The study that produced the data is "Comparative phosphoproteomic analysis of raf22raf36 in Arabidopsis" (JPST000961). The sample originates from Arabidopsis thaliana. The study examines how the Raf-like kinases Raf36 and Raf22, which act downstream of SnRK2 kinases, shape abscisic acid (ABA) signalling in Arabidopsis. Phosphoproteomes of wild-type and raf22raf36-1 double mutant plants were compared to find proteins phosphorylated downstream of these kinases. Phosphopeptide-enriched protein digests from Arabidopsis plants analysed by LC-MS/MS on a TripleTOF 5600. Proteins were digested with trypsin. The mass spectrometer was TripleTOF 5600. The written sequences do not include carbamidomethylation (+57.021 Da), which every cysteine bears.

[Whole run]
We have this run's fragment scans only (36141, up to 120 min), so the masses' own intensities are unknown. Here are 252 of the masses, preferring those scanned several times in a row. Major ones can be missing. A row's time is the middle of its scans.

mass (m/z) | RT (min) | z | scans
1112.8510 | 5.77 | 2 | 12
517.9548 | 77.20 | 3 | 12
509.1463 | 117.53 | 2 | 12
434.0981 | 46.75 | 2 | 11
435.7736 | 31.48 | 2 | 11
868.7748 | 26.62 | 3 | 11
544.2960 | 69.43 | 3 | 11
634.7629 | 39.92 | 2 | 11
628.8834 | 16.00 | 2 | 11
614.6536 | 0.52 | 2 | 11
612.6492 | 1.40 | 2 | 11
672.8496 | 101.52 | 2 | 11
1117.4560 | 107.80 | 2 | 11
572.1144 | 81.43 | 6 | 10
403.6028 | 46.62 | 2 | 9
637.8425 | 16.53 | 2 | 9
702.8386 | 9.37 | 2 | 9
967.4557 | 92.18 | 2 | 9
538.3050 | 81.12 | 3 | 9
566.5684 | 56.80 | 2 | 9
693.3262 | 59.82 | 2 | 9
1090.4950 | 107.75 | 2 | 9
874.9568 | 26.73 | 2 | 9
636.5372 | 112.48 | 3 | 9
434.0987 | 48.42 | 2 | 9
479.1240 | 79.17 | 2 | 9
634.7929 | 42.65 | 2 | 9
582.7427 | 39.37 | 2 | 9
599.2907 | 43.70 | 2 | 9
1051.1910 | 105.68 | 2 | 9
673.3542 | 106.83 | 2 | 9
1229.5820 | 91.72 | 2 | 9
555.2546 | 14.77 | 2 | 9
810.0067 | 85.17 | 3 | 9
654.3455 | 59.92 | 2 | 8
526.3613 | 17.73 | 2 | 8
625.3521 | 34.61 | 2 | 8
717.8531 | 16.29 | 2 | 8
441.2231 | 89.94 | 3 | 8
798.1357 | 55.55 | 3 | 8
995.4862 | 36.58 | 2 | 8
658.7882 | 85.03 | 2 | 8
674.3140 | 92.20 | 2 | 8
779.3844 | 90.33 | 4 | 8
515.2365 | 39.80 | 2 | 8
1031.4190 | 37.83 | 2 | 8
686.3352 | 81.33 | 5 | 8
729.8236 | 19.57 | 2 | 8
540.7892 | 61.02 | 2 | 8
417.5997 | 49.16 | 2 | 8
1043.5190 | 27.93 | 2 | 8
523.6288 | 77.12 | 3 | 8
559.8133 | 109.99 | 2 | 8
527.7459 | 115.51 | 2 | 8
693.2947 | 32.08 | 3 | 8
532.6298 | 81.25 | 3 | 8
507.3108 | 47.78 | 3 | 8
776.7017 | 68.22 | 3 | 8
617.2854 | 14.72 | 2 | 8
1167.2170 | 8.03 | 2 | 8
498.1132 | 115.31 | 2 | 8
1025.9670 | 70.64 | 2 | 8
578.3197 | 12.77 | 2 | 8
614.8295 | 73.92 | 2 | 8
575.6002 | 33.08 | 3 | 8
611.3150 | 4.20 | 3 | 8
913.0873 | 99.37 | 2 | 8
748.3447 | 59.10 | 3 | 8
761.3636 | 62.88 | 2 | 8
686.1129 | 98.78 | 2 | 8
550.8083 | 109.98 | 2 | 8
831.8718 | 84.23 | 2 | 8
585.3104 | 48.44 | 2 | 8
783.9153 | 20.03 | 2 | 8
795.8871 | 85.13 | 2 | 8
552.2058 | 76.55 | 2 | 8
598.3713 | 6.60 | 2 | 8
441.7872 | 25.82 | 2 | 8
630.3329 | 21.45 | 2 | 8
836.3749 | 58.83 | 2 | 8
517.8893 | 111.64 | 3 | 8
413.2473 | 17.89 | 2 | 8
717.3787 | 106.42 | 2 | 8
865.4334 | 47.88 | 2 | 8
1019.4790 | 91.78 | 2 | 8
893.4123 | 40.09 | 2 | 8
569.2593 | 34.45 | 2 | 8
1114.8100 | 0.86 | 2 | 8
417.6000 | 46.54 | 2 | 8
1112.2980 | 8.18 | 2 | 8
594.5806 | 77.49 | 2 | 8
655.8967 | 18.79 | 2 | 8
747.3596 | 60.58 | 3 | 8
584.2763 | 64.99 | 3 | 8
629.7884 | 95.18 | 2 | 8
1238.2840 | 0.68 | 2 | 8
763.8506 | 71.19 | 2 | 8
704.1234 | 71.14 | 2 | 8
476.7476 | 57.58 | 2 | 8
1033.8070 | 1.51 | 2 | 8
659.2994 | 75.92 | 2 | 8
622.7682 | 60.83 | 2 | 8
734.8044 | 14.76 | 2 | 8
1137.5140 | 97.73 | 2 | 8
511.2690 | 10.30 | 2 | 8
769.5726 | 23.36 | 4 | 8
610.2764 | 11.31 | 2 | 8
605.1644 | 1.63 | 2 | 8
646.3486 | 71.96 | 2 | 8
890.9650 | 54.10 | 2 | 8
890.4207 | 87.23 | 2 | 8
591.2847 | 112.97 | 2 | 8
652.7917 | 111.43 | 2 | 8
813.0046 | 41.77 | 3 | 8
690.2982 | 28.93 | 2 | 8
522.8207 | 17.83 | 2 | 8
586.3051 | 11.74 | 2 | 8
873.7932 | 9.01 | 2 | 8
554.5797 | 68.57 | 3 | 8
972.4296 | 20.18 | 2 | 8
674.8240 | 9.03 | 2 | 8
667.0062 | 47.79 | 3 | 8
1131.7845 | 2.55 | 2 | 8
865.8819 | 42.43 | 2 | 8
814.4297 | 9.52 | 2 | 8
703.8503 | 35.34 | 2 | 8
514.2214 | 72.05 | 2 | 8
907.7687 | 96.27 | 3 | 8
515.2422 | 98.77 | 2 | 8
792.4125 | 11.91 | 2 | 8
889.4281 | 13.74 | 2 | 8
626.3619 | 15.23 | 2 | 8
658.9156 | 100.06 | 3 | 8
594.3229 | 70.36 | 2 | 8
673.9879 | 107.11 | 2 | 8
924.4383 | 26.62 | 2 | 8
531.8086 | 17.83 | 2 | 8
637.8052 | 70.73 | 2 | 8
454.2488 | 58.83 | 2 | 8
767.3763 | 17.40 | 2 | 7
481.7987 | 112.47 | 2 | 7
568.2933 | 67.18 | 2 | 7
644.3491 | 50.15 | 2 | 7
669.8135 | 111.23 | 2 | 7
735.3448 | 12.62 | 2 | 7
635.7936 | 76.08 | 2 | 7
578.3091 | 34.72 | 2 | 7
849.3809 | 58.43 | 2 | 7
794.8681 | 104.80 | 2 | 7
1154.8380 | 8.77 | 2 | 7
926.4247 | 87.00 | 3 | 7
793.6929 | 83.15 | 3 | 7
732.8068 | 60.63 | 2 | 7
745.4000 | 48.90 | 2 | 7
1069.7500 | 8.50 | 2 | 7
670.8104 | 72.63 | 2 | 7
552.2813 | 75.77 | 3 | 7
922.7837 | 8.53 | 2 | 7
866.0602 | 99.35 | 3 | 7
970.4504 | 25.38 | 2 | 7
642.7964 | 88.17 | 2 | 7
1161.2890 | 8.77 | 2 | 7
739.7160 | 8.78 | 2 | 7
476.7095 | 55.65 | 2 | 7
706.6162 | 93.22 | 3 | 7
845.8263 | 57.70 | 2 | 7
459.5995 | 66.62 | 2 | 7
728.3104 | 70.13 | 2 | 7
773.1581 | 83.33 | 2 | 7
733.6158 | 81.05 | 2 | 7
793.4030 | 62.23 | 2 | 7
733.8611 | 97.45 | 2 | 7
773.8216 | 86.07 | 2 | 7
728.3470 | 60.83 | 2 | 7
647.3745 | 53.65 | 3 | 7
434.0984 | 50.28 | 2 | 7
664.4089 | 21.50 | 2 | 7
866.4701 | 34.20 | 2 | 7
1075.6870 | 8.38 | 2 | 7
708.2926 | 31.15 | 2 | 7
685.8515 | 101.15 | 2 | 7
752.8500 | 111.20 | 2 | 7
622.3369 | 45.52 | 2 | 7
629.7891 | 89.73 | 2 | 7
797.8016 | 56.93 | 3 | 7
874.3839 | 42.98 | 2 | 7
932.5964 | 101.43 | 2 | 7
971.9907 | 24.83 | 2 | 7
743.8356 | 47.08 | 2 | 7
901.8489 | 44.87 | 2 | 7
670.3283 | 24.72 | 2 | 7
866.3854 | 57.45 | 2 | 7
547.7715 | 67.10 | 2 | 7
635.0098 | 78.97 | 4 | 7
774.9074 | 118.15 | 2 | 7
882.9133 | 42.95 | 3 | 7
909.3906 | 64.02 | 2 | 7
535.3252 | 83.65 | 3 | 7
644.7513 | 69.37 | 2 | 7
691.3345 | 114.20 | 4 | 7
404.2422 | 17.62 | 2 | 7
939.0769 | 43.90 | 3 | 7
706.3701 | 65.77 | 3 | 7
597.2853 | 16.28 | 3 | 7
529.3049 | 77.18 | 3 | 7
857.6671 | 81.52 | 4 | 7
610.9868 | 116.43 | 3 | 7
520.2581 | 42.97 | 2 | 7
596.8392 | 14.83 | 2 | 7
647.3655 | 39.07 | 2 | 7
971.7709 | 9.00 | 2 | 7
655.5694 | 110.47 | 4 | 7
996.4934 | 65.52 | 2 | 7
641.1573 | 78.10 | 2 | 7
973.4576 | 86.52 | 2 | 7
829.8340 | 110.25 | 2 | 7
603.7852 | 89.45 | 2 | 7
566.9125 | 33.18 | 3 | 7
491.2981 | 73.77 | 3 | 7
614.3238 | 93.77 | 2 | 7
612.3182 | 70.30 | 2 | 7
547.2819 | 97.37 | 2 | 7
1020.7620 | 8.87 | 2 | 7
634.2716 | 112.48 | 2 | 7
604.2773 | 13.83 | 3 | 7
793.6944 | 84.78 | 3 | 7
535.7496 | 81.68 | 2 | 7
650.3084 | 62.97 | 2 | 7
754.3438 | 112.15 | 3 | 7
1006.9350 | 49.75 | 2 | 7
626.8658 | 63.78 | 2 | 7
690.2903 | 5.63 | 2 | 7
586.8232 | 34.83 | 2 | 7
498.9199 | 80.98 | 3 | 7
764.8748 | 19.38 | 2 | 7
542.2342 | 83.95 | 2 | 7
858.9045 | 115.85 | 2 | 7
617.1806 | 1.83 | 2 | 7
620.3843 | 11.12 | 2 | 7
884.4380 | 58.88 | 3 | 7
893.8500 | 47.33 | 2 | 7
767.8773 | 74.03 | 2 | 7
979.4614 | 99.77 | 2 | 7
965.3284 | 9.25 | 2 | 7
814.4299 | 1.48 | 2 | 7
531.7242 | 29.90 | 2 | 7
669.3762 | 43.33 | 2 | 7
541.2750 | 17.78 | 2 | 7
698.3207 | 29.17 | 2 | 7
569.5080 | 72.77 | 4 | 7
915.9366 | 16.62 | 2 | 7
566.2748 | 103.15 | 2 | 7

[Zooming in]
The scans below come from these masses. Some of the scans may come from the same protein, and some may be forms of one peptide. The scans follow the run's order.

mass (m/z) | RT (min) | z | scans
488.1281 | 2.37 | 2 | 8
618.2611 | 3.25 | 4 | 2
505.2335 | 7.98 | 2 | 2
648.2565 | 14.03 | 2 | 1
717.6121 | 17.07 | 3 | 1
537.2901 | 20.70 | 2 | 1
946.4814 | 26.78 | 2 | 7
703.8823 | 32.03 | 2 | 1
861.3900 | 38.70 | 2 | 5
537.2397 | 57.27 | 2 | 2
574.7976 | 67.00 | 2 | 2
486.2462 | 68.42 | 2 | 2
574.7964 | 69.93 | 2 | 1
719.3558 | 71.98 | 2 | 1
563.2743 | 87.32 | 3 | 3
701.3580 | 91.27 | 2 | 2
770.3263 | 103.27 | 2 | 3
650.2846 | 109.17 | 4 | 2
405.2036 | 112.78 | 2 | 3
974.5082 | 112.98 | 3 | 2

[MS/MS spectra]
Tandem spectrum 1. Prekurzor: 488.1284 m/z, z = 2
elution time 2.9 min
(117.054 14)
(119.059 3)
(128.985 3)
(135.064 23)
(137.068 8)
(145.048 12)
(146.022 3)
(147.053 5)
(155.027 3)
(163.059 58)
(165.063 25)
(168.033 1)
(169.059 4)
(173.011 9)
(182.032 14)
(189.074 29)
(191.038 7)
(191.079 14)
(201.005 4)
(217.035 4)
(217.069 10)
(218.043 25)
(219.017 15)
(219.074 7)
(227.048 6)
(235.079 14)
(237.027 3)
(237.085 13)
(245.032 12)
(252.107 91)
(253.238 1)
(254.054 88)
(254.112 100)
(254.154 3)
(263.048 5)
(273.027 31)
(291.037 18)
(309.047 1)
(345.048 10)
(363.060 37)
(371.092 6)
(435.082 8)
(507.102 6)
Peak annotations: -
Assignment: unknown

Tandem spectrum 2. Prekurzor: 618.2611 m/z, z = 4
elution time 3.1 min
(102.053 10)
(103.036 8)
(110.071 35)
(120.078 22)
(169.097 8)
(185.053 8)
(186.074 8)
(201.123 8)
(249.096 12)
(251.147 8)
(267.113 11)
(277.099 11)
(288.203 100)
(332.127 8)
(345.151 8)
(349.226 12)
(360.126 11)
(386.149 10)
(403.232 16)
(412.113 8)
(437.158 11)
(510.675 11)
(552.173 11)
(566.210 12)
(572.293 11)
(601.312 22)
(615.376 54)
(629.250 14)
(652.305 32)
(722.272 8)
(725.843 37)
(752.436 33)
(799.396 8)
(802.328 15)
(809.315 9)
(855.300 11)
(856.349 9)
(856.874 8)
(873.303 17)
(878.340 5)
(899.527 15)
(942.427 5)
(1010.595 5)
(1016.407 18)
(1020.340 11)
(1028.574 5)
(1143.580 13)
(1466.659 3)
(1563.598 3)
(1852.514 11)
Peak annotations: 288.20 -> y2 +LR, 403.23 -> y3 +D, 615.38 -> y5 +LV, 752.44 -> y6 +H, 1143.58 -> y9 +DEF, 572.29 -> y9 2+, 652.31 -> y10 2+ +C, 725.84 -> y11 2+ +F, 856.87 -> y13 2+ +DM(ox), 873.30 -> b7, 437.16 -> b7 2+, 1020.34 -> b8 +M(ox), 510.68 -> b8 2+, 855.30 -> b7-H2O, 386.15 -> int HM(ox)T, 552.17 -> int FCDE, 110.07 -> imm. H, 120.08 -> imm. F
Assignment: NEHM(ox)TEDM(ox)FCDEFHLVDLR
Confidence in the match: confident
Protein: GDP-mannose 3,5-epimerase (At5g28840, Q93VR3)

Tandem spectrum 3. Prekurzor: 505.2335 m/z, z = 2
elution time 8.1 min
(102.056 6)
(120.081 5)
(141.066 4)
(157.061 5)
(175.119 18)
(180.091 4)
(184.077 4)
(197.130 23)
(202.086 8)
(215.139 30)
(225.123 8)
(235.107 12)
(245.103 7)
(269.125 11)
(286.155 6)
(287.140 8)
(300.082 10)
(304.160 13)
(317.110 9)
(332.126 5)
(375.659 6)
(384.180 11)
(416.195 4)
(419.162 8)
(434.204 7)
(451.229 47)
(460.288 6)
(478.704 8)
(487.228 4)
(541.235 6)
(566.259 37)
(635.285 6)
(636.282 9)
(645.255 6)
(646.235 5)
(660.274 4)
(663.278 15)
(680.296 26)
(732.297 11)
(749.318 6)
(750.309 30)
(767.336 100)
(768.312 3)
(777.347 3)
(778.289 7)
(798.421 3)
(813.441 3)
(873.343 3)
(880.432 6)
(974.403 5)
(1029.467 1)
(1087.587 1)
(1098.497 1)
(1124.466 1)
Peak annotations: 175.12 -> y1 +R, 304.16 -> y2 +E, 451.23 -> y3 +F, 566.26 -> y4 +D, 680.30 -> y5 +N, 767.34 -> y6 +S, 880.43 -> y7 +L, 286.16 -> y2-H2O, 287.14 -> y2-NH3, 434.20 -> y3-NH3, 663.28 -> y5-NH3, 749.32 -> y6-H2O, 750.31 -> y6-NH3, 375.66 -> y6-NH3 2+, 225.12 -> b2-H2O, 541.24 -> b5-H2O, 102.06 -> a1, 215.14 -> a2, 317.11 -> int SND, 120.08 -> imm. F
Assignment: ELSNDFER
Confidence in the match: confident
Protein: Annexin D1 (ANN1, Q9SYT0)

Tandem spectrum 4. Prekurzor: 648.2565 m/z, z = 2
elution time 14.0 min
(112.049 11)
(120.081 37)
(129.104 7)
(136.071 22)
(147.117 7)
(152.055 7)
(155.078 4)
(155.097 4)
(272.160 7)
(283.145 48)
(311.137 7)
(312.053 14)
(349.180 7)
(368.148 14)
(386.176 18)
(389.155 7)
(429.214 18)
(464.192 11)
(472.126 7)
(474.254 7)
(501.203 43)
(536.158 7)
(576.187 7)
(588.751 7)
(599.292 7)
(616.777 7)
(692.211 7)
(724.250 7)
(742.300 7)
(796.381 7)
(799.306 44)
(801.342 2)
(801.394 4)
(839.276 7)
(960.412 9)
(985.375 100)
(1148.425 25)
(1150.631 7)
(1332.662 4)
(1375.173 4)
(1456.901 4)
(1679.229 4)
Peak annotations: 464.19 -> y4, 742.30 -> y6 +YD, 799.31 -> y7 +G, 985.38 -> y9 +GE, 1148.43 -> y10 +Y, 311.14 -> b2 +FY, 283.15 -> a2, 120.08 -> imm. F
Assignment: FYGEGYDDSDK
Confidence in the match: confident
Protein: UDP-D-apiose/UDP-D-xylose synthase 1 (AXS1, Q9ZUY6) (or a close relative)

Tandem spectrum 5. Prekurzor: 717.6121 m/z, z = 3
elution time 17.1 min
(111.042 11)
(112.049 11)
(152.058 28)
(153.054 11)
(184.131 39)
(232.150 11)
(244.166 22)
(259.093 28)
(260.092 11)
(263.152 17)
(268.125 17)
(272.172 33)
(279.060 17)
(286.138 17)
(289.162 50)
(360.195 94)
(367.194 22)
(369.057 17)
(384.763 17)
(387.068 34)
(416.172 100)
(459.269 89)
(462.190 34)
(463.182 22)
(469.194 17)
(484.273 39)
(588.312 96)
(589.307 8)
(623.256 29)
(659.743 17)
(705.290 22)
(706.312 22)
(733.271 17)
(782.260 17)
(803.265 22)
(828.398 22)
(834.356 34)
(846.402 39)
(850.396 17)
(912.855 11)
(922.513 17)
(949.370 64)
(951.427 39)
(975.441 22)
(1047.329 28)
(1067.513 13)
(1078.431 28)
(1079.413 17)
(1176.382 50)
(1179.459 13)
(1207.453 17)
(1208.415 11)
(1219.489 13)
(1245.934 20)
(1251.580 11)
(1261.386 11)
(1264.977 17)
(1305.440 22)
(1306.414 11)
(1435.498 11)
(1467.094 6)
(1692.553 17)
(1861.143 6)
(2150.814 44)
Peak annotations: 289.16 -> y3 +GGR, 360.20 -> y4 +A, 459.27 -> y5 +V, 588.31 -> y6 +E, 846.40 -> y8 +EE, 975.44 -> y9 +E, 1219.49 -> y11 +DE, 803.27 -> b6, 1047.33 -> b8 +ED, 1176.38 -> b9 +E, 1305.44 -> b10 +E, 782.26 -> b12 2+ +EE, 1692.55 -> b13 +E, 828.40 -> y8-H2O, 705.29 -> b6-H3PO4, 949.37 -> b8-H3PO4, 1207.45 -> b10-H3PO4, 733.27 -> b12-H3PO4 2+, 2150.81 -> precursor, 259.09 -> int EE
Assignment: S(ph)NRYSDEDEEEEEVAGGR
Confidence in the match: leaning
Competing matches: SNRYS(ph)DEDEEEEEVAGGR (doubtful)
Same sequence; the site is what is uncertain.
Protein: Protein LEO1 homolog (VIP4, Q9FNQ0)

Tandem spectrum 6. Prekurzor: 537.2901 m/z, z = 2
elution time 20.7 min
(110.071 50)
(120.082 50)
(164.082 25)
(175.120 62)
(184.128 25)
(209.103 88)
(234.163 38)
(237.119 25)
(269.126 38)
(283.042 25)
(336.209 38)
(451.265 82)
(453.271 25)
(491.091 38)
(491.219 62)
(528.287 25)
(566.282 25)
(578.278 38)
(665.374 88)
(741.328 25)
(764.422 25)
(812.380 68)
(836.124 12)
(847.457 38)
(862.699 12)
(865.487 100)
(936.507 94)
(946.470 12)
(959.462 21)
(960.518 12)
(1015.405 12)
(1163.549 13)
Peak annotations: 175.12 -> y1 +R, 451.27 -> y3 +LY, 665.37 -> y5 +VD, 764.42 -> y6 +V, 865.49 -> y7 +T, 936.51 -> y8 +A, 209.10 -> b2 +HA, 847.46 -> y7-H2O, 528.29 -> precursor-H2O 2+, 110.07 -> imm. H
Assignment: HATVVDLYR
Confidence in the match: confident
Protein: Myrosinase 2 (TGG2, Q9C5C2)

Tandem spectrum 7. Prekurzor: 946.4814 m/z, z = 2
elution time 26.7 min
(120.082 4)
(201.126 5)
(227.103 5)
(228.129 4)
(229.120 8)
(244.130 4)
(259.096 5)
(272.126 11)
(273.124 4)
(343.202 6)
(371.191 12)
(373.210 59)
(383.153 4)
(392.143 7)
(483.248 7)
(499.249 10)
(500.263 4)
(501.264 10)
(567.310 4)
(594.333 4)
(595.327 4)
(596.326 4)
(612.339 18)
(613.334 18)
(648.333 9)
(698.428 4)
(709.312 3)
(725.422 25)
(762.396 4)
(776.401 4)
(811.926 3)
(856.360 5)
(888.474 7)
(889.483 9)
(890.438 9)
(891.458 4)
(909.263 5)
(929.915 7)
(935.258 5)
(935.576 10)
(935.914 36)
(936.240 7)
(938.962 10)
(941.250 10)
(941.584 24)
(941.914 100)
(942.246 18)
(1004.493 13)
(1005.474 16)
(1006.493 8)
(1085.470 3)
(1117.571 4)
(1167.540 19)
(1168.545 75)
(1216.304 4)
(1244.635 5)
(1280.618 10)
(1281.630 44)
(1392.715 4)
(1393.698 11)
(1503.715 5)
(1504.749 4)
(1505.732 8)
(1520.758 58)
Peak annotations: 373.21 -> y3 +PEK, 501.26 -> y4 +Q, 648.33 -> y5 +F, 776.40 -> y6 +Q, 890.44 -> y7 +N, 1004.49 -> y8 +N, 1167.54 -> y9 +Y, 1280.62 -> y10 +I, 1393.70 -> y11 +L, 272.13 -> b3 +N(deam)GV, 371.19 -> b4 +V, 499.25 -> b5 +Q, 612.34 -> b6 +L, 725.42 -> b7 +I, 888.47 -> b8 +Y, 1244.64 -> b11 +NNQ, 483.25 -> y4-H2O, 1504.75 -> y12-NH3, 594.33 -> b6-H2O, 244.13 -> a3, 120.08 -> imm. F
Assignment: N(deam)GVVQLIYNNQFQPEK
Confidence in the match: confident
Protein: Peroxiredoxin Q, chloroplastic (PRXQ, Q9LU86)

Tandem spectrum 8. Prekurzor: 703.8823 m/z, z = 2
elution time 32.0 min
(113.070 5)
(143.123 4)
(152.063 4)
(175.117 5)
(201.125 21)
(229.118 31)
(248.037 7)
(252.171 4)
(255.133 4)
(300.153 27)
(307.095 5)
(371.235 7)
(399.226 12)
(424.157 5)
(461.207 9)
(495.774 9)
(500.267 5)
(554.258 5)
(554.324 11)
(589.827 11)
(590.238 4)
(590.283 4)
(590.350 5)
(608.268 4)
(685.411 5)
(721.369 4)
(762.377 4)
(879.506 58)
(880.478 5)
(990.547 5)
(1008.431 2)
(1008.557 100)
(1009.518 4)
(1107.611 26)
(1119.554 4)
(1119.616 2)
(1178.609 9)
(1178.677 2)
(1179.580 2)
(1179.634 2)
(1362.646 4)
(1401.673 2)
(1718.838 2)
Peak annotations: 175.12 -> y1 +R, 879.51 -> y7, 1008.56 -> y8 +E, 1107.61 -> y9 +V, 300.15 -> b3 +VAE, 399.23 -> b4 +V, 990.55 -> y8-H2O, 495.77 -> y8-H2O 2+, 201.13 -> int TV, 229.12 -> int EV
Assignment: VAEVEKFTQTVR
Confidence in the match: tentative
Competing matches: VEAVEKFTQTVR (doubtful)
Two adjacent residues could be the other way round.
Protein: Microtubule-associated protein 70-3 (MAP70.3, Q9ZUA3), if the peptide is right

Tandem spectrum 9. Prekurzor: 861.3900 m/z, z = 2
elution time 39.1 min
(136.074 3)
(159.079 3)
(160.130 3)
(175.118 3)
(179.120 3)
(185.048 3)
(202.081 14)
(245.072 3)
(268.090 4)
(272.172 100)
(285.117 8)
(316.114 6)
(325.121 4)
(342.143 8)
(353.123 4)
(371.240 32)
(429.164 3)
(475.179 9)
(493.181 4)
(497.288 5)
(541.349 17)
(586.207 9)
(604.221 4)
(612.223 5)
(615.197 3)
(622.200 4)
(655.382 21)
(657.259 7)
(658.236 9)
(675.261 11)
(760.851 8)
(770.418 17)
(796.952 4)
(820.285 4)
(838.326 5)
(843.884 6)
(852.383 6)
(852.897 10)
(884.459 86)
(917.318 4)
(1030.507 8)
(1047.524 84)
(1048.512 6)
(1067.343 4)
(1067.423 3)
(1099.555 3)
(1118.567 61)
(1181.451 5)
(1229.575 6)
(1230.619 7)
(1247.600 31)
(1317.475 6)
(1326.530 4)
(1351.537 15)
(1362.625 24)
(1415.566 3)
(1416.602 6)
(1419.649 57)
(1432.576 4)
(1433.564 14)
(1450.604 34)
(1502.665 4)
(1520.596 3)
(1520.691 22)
Peak annotations: 175.12 -> y1 +R, 272.17 -> y2 +P, 371.24 -> y3 +V, 541.35 -> y5 +GL, 655.38 -> y6 +N, 770.42 -> y7 +D, 884.46 -> y8 +N, 1047.52 -> y9 +Y, 1118.57 -> y10 +A, 1247.60 -> y11 +E, 1362.63 -> y12 +D, 1419.65 -> y13 +G, 1520.69 -> y14 +T, 760.85 -> y14 2+, 202.08 -> b2 +NS, 475.18 -> b5 +TGD, 604.22 -> b6 +E, 675.26 -> b7 +A, 838.33 -> b8 +Y, 1181.45 -> b11 +NDN, 1351.54 -> b13 +GL, 1450.60 -> b14 +V, 1030.51 -> y9-NH3, 1229.58 -> y11-H2O, 1502.67 -> y14-H2O, 285.12 -> b3-H2O, 342.14 -> b4-H2O, 586.21 -> b6-H2O, 657.26 -> b7-H2O, 658.24 -> b7-NH3, 1432.58 -> b14-H2O, 1433.56 -> b14-NH3, 852.38 -> precursor-H2O 2+, 316.11 -> int DEA, 136.07 -> imm. Y
Assignment: NSTGDEAYNDNGLVPR
Confidence in the match: confident
Protein: Delta-aminolevulinic acid dehydratase 1, chloroplastic (HEMB1, Q9SFH9)

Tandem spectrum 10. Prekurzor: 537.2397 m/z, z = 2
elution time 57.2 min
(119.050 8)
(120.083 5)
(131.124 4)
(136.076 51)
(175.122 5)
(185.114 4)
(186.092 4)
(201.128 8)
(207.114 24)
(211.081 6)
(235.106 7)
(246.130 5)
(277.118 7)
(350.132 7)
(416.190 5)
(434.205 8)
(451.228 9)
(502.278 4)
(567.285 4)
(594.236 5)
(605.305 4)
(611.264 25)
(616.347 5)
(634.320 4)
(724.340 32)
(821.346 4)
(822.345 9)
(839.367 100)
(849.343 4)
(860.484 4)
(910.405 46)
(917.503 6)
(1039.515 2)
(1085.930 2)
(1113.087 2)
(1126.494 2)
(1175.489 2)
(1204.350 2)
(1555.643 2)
Peak annotations: 451.23 -> y3 +FER, 611.26 -> y4 +C, 724.34 -> y5 +L, 839.37 -> y6 +D, 910.41 -> y7 +A, 235.11 -> b2 +YA, 350.13 -> b3 +D, 434.21 -> y3-NH3, 594.24 -> y4-NH3, 822.35 -> y6-NH3, 207.11 -> a2, 277.12 -> int FE, 136.08 -> imm. Y
Assignment: YADLCFER
Confidence in the match: confident
Protein: Myrosinase 2 (TGG2, Q9C5C2)

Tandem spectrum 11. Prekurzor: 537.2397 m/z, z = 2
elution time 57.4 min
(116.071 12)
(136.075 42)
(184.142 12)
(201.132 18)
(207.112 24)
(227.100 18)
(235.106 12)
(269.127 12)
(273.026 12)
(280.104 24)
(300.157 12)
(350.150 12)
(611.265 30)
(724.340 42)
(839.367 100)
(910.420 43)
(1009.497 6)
Same precursor as scan 10 and at about the same time. Shared peaks include that scan's b2, y5 and y6.
Peak annotations: 724.34 -> y5, 839.37 -> y6 +D, 235.11 -> b2 +YA, 207.11 -> a2, 136.08 -> imm. Y
Assignment: YADLCFER
Confidence in the match: confident
Protein: Myrosinase 2 (TGG2, Q9C5C2)

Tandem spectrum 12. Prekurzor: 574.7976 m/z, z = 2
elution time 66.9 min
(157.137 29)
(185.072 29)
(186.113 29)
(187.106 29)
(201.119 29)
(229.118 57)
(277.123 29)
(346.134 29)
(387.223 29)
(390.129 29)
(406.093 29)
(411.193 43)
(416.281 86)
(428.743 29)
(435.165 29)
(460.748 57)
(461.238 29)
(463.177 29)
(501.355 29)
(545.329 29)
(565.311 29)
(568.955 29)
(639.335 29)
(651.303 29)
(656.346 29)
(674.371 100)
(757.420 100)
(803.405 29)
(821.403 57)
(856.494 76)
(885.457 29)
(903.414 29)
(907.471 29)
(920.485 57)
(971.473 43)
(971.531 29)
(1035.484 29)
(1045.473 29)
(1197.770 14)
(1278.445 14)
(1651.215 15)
Peak annotations: 416.28 -> y4, 545.33 -> y5 +E, 674.37 -> y6 +E, 821.40 -> y7 +M(ox), 920.49 -> y8 +V, 460.75 -> y8 2+, 1035.48 -> y9 +D, 229.12 -> b2 +LD, 903.41 -> b8, 803.41 -> y7-H2O, 428.74 -> y8-CH4SO 2+
Assignment: LDVM(ox)EELGVK
Confidence in the match: confident
Protein: Myrosinase 2 (TGG2, Q9C5C2)

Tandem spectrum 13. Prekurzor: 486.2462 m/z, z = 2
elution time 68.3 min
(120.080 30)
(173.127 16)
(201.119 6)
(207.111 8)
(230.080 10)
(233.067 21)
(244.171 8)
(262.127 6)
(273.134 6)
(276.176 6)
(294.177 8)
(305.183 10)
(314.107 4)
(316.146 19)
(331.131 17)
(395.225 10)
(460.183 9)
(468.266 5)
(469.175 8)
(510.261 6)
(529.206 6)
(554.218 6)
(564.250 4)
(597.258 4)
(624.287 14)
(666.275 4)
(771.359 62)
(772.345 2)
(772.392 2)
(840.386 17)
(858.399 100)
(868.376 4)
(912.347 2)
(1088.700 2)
Peak annotations: 294.18 -> y2 +FK, 395.23 -> y3 +T, 510.26 -> y4 +D, 624.29 -> y5 +N, 771.36 -> y6 +F, 858.40 -> y7 +S, 201.12 -> b2 +IS, 840.39 -> y7-H2O, 173.13 -> a2, 120.08 -> imm. F
Assignment: ISFNDTFK
Confidence in the match: confident
Protein: hypothetical protein (AT9943_LOCUS13066, A0A7G2EW72)

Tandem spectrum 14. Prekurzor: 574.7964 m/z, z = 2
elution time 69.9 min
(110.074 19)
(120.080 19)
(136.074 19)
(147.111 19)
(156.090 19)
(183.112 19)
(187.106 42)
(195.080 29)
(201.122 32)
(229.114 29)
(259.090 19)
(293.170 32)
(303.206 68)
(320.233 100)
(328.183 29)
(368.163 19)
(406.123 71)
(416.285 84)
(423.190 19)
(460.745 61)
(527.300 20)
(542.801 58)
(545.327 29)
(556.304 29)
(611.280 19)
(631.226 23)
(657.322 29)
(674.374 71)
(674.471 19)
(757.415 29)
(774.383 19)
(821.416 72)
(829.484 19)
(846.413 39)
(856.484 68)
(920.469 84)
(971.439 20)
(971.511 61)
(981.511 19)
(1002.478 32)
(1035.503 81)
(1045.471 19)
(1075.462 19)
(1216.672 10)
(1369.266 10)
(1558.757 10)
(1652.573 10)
The same precursor as scan 12, but 3 min later. The peaks in common include that scan's b2, y4, y5, y6, y7, y8, y8 2+ and y9.
Peak annotations: 147.11 -> y1 +K, 303.21 -> y3 +GV, 416.29 -> y4 +L, 545.33 -> y5 +E, 674.37 -> y6 +E, 821.42 -> y7 +M(ox), 920.47 -> y8 +V, 460.75 -> y8 2+, 1035.50 -> y9 +D, 229.11 -> b2 +LD, 328.18 -> b3 +V, 1002.48 -> b9, 201.12 -> a2, 259.09 -> int EE
Assignment: LDVM(ox)EELGVK
Confidence in the match: confident
Protein: Myrosinase 2 (TGG2, Q9C5C2)

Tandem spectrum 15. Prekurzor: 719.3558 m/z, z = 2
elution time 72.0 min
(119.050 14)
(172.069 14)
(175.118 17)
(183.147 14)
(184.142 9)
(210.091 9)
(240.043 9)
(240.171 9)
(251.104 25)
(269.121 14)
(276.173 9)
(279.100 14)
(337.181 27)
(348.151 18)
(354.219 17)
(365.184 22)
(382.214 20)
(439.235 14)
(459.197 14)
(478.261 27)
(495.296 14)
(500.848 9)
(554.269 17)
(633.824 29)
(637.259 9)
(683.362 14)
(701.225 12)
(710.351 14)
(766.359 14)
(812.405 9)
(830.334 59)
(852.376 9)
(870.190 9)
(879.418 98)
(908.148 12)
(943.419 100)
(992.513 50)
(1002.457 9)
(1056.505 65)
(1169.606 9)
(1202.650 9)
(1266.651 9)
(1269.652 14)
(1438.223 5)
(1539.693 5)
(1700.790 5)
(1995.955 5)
Peak annotations: 175.12 -> y1 +R, 439.24 -> y3 +TY, 830.33 -> y6 +EM(ox)D, 943.42 -> y7 +L, 1056.51 -> y8 +I, 1169.61 -> y9 +I, 1266.65 -> y10 +P, 633.82 -> y10 2+, 172.07 -> b2 +NG, 269.12 -> b3 +P, 382.21 -> b4 +I, 495.30 -> b5 +I, 879.42 -> y7-CH4SO, 992.51 -> y8-CH4SO, 1202.65 -> y10-CH4SO, 365.18 -> b4-NH3, 478.26 -> b5-NH3, 710.35 -> precursor-H2O 2+
Assignment: NGPIILEM(ox)DTYR
Confidence in the match: confident
Protein: Pyruvate dehydrogenase E1 component subunit alpha-2, mitochondrial (IAR4, Q8H1Y0)

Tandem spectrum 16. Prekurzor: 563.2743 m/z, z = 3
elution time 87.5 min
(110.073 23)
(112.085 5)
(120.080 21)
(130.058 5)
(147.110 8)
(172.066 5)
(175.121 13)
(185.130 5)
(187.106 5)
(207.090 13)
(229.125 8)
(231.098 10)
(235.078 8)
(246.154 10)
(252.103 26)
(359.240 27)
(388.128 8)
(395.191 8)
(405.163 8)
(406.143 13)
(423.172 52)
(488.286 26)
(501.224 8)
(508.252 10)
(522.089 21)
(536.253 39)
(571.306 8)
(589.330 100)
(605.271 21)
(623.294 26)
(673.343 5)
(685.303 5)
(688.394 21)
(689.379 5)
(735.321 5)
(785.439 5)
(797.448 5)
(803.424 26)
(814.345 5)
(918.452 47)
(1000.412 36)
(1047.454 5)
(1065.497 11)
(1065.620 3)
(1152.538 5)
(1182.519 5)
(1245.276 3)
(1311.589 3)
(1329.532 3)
Peak annotations: 175.12 -> y1 +R, 246.15 -> y2 +A, 359.24 -> y3 +I, 488.29 -> y4 +E, 589.33 -> y5 +T, 688.39 -> y6 +V, 803.42 -> y7 +D, 918.45 -> y8 +D, 1152.54 -> y10 +SF, 423.17 -> b4, 536.25 -> b5 +I, 623.29 -> b6 +S, 1000.41 -> b9 +FDD, 229.13 -> y2-NH3, 235.08 -> b2-NH3, 405.16 -> b4-H2O, 406.14 -> b4-NH3, 605.27 -> b6-H2O, 1182.52 -> b11-H2O, 185.13 -> int IA, 231.10 -> int TE, 110.07 -> imm. H, 120.08 -> imm. F
Assignment: HNGNISFDDVTEIAR
Confidence in the match: confident
Protein: Large ribosomal subunit protein uL11y (RPL12B, Q9LFH5) (or a close relative)

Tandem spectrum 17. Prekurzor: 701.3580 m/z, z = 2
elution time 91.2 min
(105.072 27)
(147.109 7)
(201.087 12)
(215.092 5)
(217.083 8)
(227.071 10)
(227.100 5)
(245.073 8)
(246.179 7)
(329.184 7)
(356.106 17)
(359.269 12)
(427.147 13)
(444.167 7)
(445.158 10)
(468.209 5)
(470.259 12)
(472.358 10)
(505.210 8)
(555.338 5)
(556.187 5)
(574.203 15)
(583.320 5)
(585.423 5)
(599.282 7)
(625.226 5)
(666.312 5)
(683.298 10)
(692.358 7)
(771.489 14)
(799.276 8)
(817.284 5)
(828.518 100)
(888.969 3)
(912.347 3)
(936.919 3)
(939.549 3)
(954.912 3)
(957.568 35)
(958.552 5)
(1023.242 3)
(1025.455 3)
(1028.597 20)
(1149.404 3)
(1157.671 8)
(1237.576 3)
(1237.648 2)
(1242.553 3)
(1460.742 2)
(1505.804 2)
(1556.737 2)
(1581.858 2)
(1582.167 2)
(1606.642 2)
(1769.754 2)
Peak annotations: 246.18 -> y2 +VK, 359.27 -> y3 +L, 472.36 -> y4 +L, 585.42 -> y5 +I, 771.49 -> y7 +AD, 828.52 -> y8 +G, 957.57 -> y9 +E, 1028.60 -> y10 +A, 245.07 -> b2 +ED, 445.16 -> b4 +EA, 574.20 -> b5 +E, 817.28 -> b8 +GAD, 939.55 -> y9-H2O, 227.07 -> b2-H2O, 356.11 -> b3-H2O, 427.15 -> b4-H2O, 556.19 -> b5-H2O, 799.28 -> b8-H2O, 912.35 -> b9-H2O, 1025.46 -> b10-H2O, 1237.58 -> b12-H2O, 217.08 -> a2, 692.36 -> precursor-H2O 2+, 201.09 -> int EA
Assignment: EDEAEGADILLVK
Confidence in the match: confident
Protein: Delta-aminolevulinic acid dehydratase 1, chloroplastic (HEMB1, Q9SFH9)

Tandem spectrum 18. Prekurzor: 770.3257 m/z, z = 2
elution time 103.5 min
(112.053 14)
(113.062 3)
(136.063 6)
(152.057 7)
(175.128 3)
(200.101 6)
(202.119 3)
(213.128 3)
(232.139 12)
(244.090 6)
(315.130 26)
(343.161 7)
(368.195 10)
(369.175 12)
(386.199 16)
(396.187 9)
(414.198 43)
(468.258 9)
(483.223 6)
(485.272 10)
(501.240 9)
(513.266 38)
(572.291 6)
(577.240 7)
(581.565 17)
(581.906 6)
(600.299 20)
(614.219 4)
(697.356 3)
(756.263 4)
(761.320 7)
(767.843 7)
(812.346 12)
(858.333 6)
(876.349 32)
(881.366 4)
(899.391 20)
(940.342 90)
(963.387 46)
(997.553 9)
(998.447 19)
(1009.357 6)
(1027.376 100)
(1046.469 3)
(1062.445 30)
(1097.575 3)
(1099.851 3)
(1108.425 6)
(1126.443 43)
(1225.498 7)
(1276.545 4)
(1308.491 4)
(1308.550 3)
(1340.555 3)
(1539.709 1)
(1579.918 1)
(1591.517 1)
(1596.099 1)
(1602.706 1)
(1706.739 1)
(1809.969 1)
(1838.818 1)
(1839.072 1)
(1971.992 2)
Peak annotations: 232.14 -> y2 +GR, 756.26 -> y6, 940.34 -> y8 +PS, 1027.38 -> y9 +S, 1126.44 -> y10 +V, 1225.50 -> y11 +V, 1340.56 -> y12 +D, 200.10 -> b3 +AGA, 315.13 -> b4 +D, 414.20 -> b5 +V, 513.27 -> b6 +V, 600.30 -> b7 +S, 697.36 -> b8 +P, 1308.49 -> b13, 577.24 -> y5-CH4SO, 876.35 -> y8-CH4SO, 1009.36 -> y9-H2O, 1062.45 -> y10-CH4SO, 1108.43 -> y10-H2O, 1276.55 -> y12-CH4SO, 396.19 -> b5-H2O, 386.20 -> a5, 485.27 -> a6, 761.32 -> precursor-H2O 2+, 244.09 -> int GAD, 343.16 -> int GADV
Assignment: AGADVVSPSDM(ox)M(ox)DGR
Confidence in the match: confident
Protein: Delta-aminolevulinic acid dehydratase 1, chloroplastic (HEMB1, Q9SFH9)

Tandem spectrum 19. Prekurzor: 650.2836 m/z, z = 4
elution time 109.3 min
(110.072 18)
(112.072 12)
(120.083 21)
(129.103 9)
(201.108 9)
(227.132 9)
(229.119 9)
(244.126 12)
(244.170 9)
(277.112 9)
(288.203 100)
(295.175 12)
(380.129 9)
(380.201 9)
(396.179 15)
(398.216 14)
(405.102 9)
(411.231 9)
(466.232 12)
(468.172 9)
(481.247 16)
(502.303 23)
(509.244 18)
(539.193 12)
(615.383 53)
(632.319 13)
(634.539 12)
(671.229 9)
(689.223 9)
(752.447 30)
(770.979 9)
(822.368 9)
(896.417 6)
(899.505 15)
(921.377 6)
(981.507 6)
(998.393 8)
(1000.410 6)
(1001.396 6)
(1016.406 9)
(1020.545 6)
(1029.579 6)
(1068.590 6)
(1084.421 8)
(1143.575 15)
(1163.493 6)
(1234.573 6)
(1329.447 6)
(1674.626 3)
Against scan 2, this peptide measures about 128.09 Da heavier. Shared peaks include that scan's y2, y5, y6 and y9. Moved by the same mass: that scan's b7 to 1001.40 (b8 here).
Peak annotations: 288.20 -> y2 +LR, 502.30 -> y4 +VD, 615.38 -> y5 +L, 752.45 -> y6 +H, 899.51 -> y7 +F, 1143.58 -> y9 +DE, 509.24 -> b4, 1001.40 -> b8, 770.98 -> b18 3+, 229.12 -> int DL, 398.22 -> int FHL, 110.07 -> imm. H, 120.08 -> imm. F
Assignment: KNEHM(ox)TEDM(ox)FCDEFHLVDLR
Confidence in the match: fairly confident
Protein: GDP-mannose 3,5-epimerase (At5g28840, Q93VR3)

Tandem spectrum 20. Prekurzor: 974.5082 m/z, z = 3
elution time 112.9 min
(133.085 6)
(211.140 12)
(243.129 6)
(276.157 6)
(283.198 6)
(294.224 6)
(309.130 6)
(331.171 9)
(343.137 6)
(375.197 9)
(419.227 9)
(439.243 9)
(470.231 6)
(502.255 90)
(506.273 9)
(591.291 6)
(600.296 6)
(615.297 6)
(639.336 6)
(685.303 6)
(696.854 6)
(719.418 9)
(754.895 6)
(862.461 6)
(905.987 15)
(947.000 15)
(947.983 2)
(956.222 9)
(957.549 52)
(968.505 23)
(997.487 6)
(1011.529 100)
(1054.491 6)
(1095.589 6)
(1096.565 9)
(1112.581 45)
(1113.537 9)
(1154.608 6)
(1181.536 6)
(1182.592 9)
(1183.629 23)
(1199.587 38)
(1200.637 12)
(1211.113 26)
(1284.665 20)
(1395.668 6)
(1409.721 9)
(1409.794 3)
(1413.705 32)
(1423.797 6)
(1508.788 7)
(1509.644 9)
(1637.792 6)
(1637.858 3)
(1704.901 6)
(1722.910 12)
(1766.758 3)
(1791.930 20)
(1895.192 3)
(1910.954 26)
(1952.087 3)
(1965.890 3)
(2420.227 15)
Peak annotations: 276.16 -> y2 +EK, 502.26 -> y4 +PE, 1011.53 -> y9, 506.27 -> y9 2+, 1112.58 -> y10 +T, 1183.63 -> y11 +A, 1284.67 -> y12 +T, 1413.71 -> y13 +E, 1722.91 -> y16 +PLV, 470.23 -> b4, 685.30 -> b6 +SQ, 997.49 -> b9 +VVN, 1199.59 -> b11 +TT, 600.30 -> b11 2+, 1409.72 -> b13 +PL, 1508.79 -> b14 +V, 754.90 -> b14 2+, 1637.86 -> b15 +E, 1910.95 -> b18 +TAT, 1096.57 -> b21 2+ +PIA, 2420.23 -> b23 +DI, 1704.90 -> y16-H2O, 591.29 -> b11-H2O 2+, 696.85 -> b13-NH3 2+, 1791.93 -> b17-H2O, 947.00 -> b18-H2O 2+, 968.51 -> precursor-H2O 3+
Assignment: KPEDSQVVNTTPLVETATPIADIPEEK
Confidence in the match: confident
Protein: Dehydrin ERD10 (ERD10, P42759)

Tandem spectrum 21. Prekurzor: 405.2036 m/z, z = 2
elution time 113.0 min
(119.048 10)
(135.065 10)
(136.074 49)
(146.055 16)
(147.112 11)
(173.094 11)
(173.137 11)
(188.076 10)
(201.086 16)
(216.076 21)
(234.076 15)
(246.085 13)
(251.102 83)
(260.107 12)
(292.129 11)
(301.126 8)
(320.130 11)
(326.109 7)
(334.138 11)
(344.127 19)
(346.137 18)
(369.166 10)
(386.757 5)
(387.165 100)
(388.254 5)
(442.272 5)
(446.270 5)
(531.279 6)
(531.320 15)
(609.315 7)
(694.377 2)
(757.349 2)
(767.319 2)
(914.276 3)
Peak annotations: -
Assignment: no reliable match

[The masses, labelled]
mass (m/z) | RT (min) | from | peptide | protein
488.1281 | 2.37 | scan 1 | unknown | -
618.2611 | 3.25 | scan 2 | NEHM(ox)TEDM(ox)FCDEFHLVDLR | At5g28840
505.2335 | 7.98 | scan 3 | ELSNDFER | ANN1
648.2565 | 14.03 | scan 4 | FYGEGYDDSDK | AXS1 (or a close relative)
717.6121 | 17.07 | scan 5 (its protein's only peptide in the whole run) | S(ph)NRYSDEDEEEEEVAGGR (site uncertain) | VIP4 (rests on one peptide)
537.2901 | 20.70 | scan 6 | HATVVDLYR | TGG2
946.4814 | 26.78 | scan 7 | N(deam)GVVQLIYNNQFQPEK | PRXQ
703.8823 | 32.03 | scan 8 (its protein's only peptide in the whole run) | VAEVEKFTQTVR (uncertain) | MAP70.3, if the peptide is right (rests on one peptide)
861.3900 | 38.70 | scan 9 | NSTGDEAYNDNGLVPR | HEMB1
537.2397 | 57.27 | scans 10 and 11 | YADLCFER | TGG2
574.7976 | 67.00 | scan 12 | LDVM(ox)EELGVK | TGG2
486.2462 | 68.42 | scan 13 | ISFNDTFK | hypothetical protein (A0A7G2EW72)
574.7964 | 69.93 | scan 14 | LDVM(ox)EELGVK | TGG2
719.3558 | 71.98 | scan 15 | NGPIILEM(ox)DTYR | IAR4
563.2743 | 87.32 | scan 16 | HNGNISFDDVTEIAR | RPL12B (or a close relative)
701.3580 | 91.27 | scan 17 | EDEAEGADILLVK | HEMB1
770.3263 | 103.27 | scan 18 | AGADVVSPSDM(ox)M(ox)DGR | HEMB1
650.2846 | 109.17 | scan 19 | KNEHM(ox)TEDM(ox)FCDEFHLVDLR | At5g28840
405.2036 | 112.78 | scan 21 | unknown | -
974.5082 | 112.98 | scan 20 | KPEDSQVVNTTPLVETATPIADIPEEK | ERD10

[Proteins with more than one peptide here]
- Scans 2 and 19: 2 peptides of GDP-mannose 3,5-epimerase (At5g28840, Q93VR3). These scans cover residues 61-80 of its 377 residues.
- Scans 6, 10, 11, 12 and 14: 3 peptides of Myrosinase 2 (TGG2, Q9C5C2). These scans cover residues 113-122, 197-204 and 264-272 of its 547 residues.
- Scans 9, 17 and 18: 3 peptides of Delta-aminolevulinic acid dehydratase 1, chloroplastic (HEMB1, Q9SFH9). These scans cover residues 188-203, 260-274 and 339-351 of its 430 residues.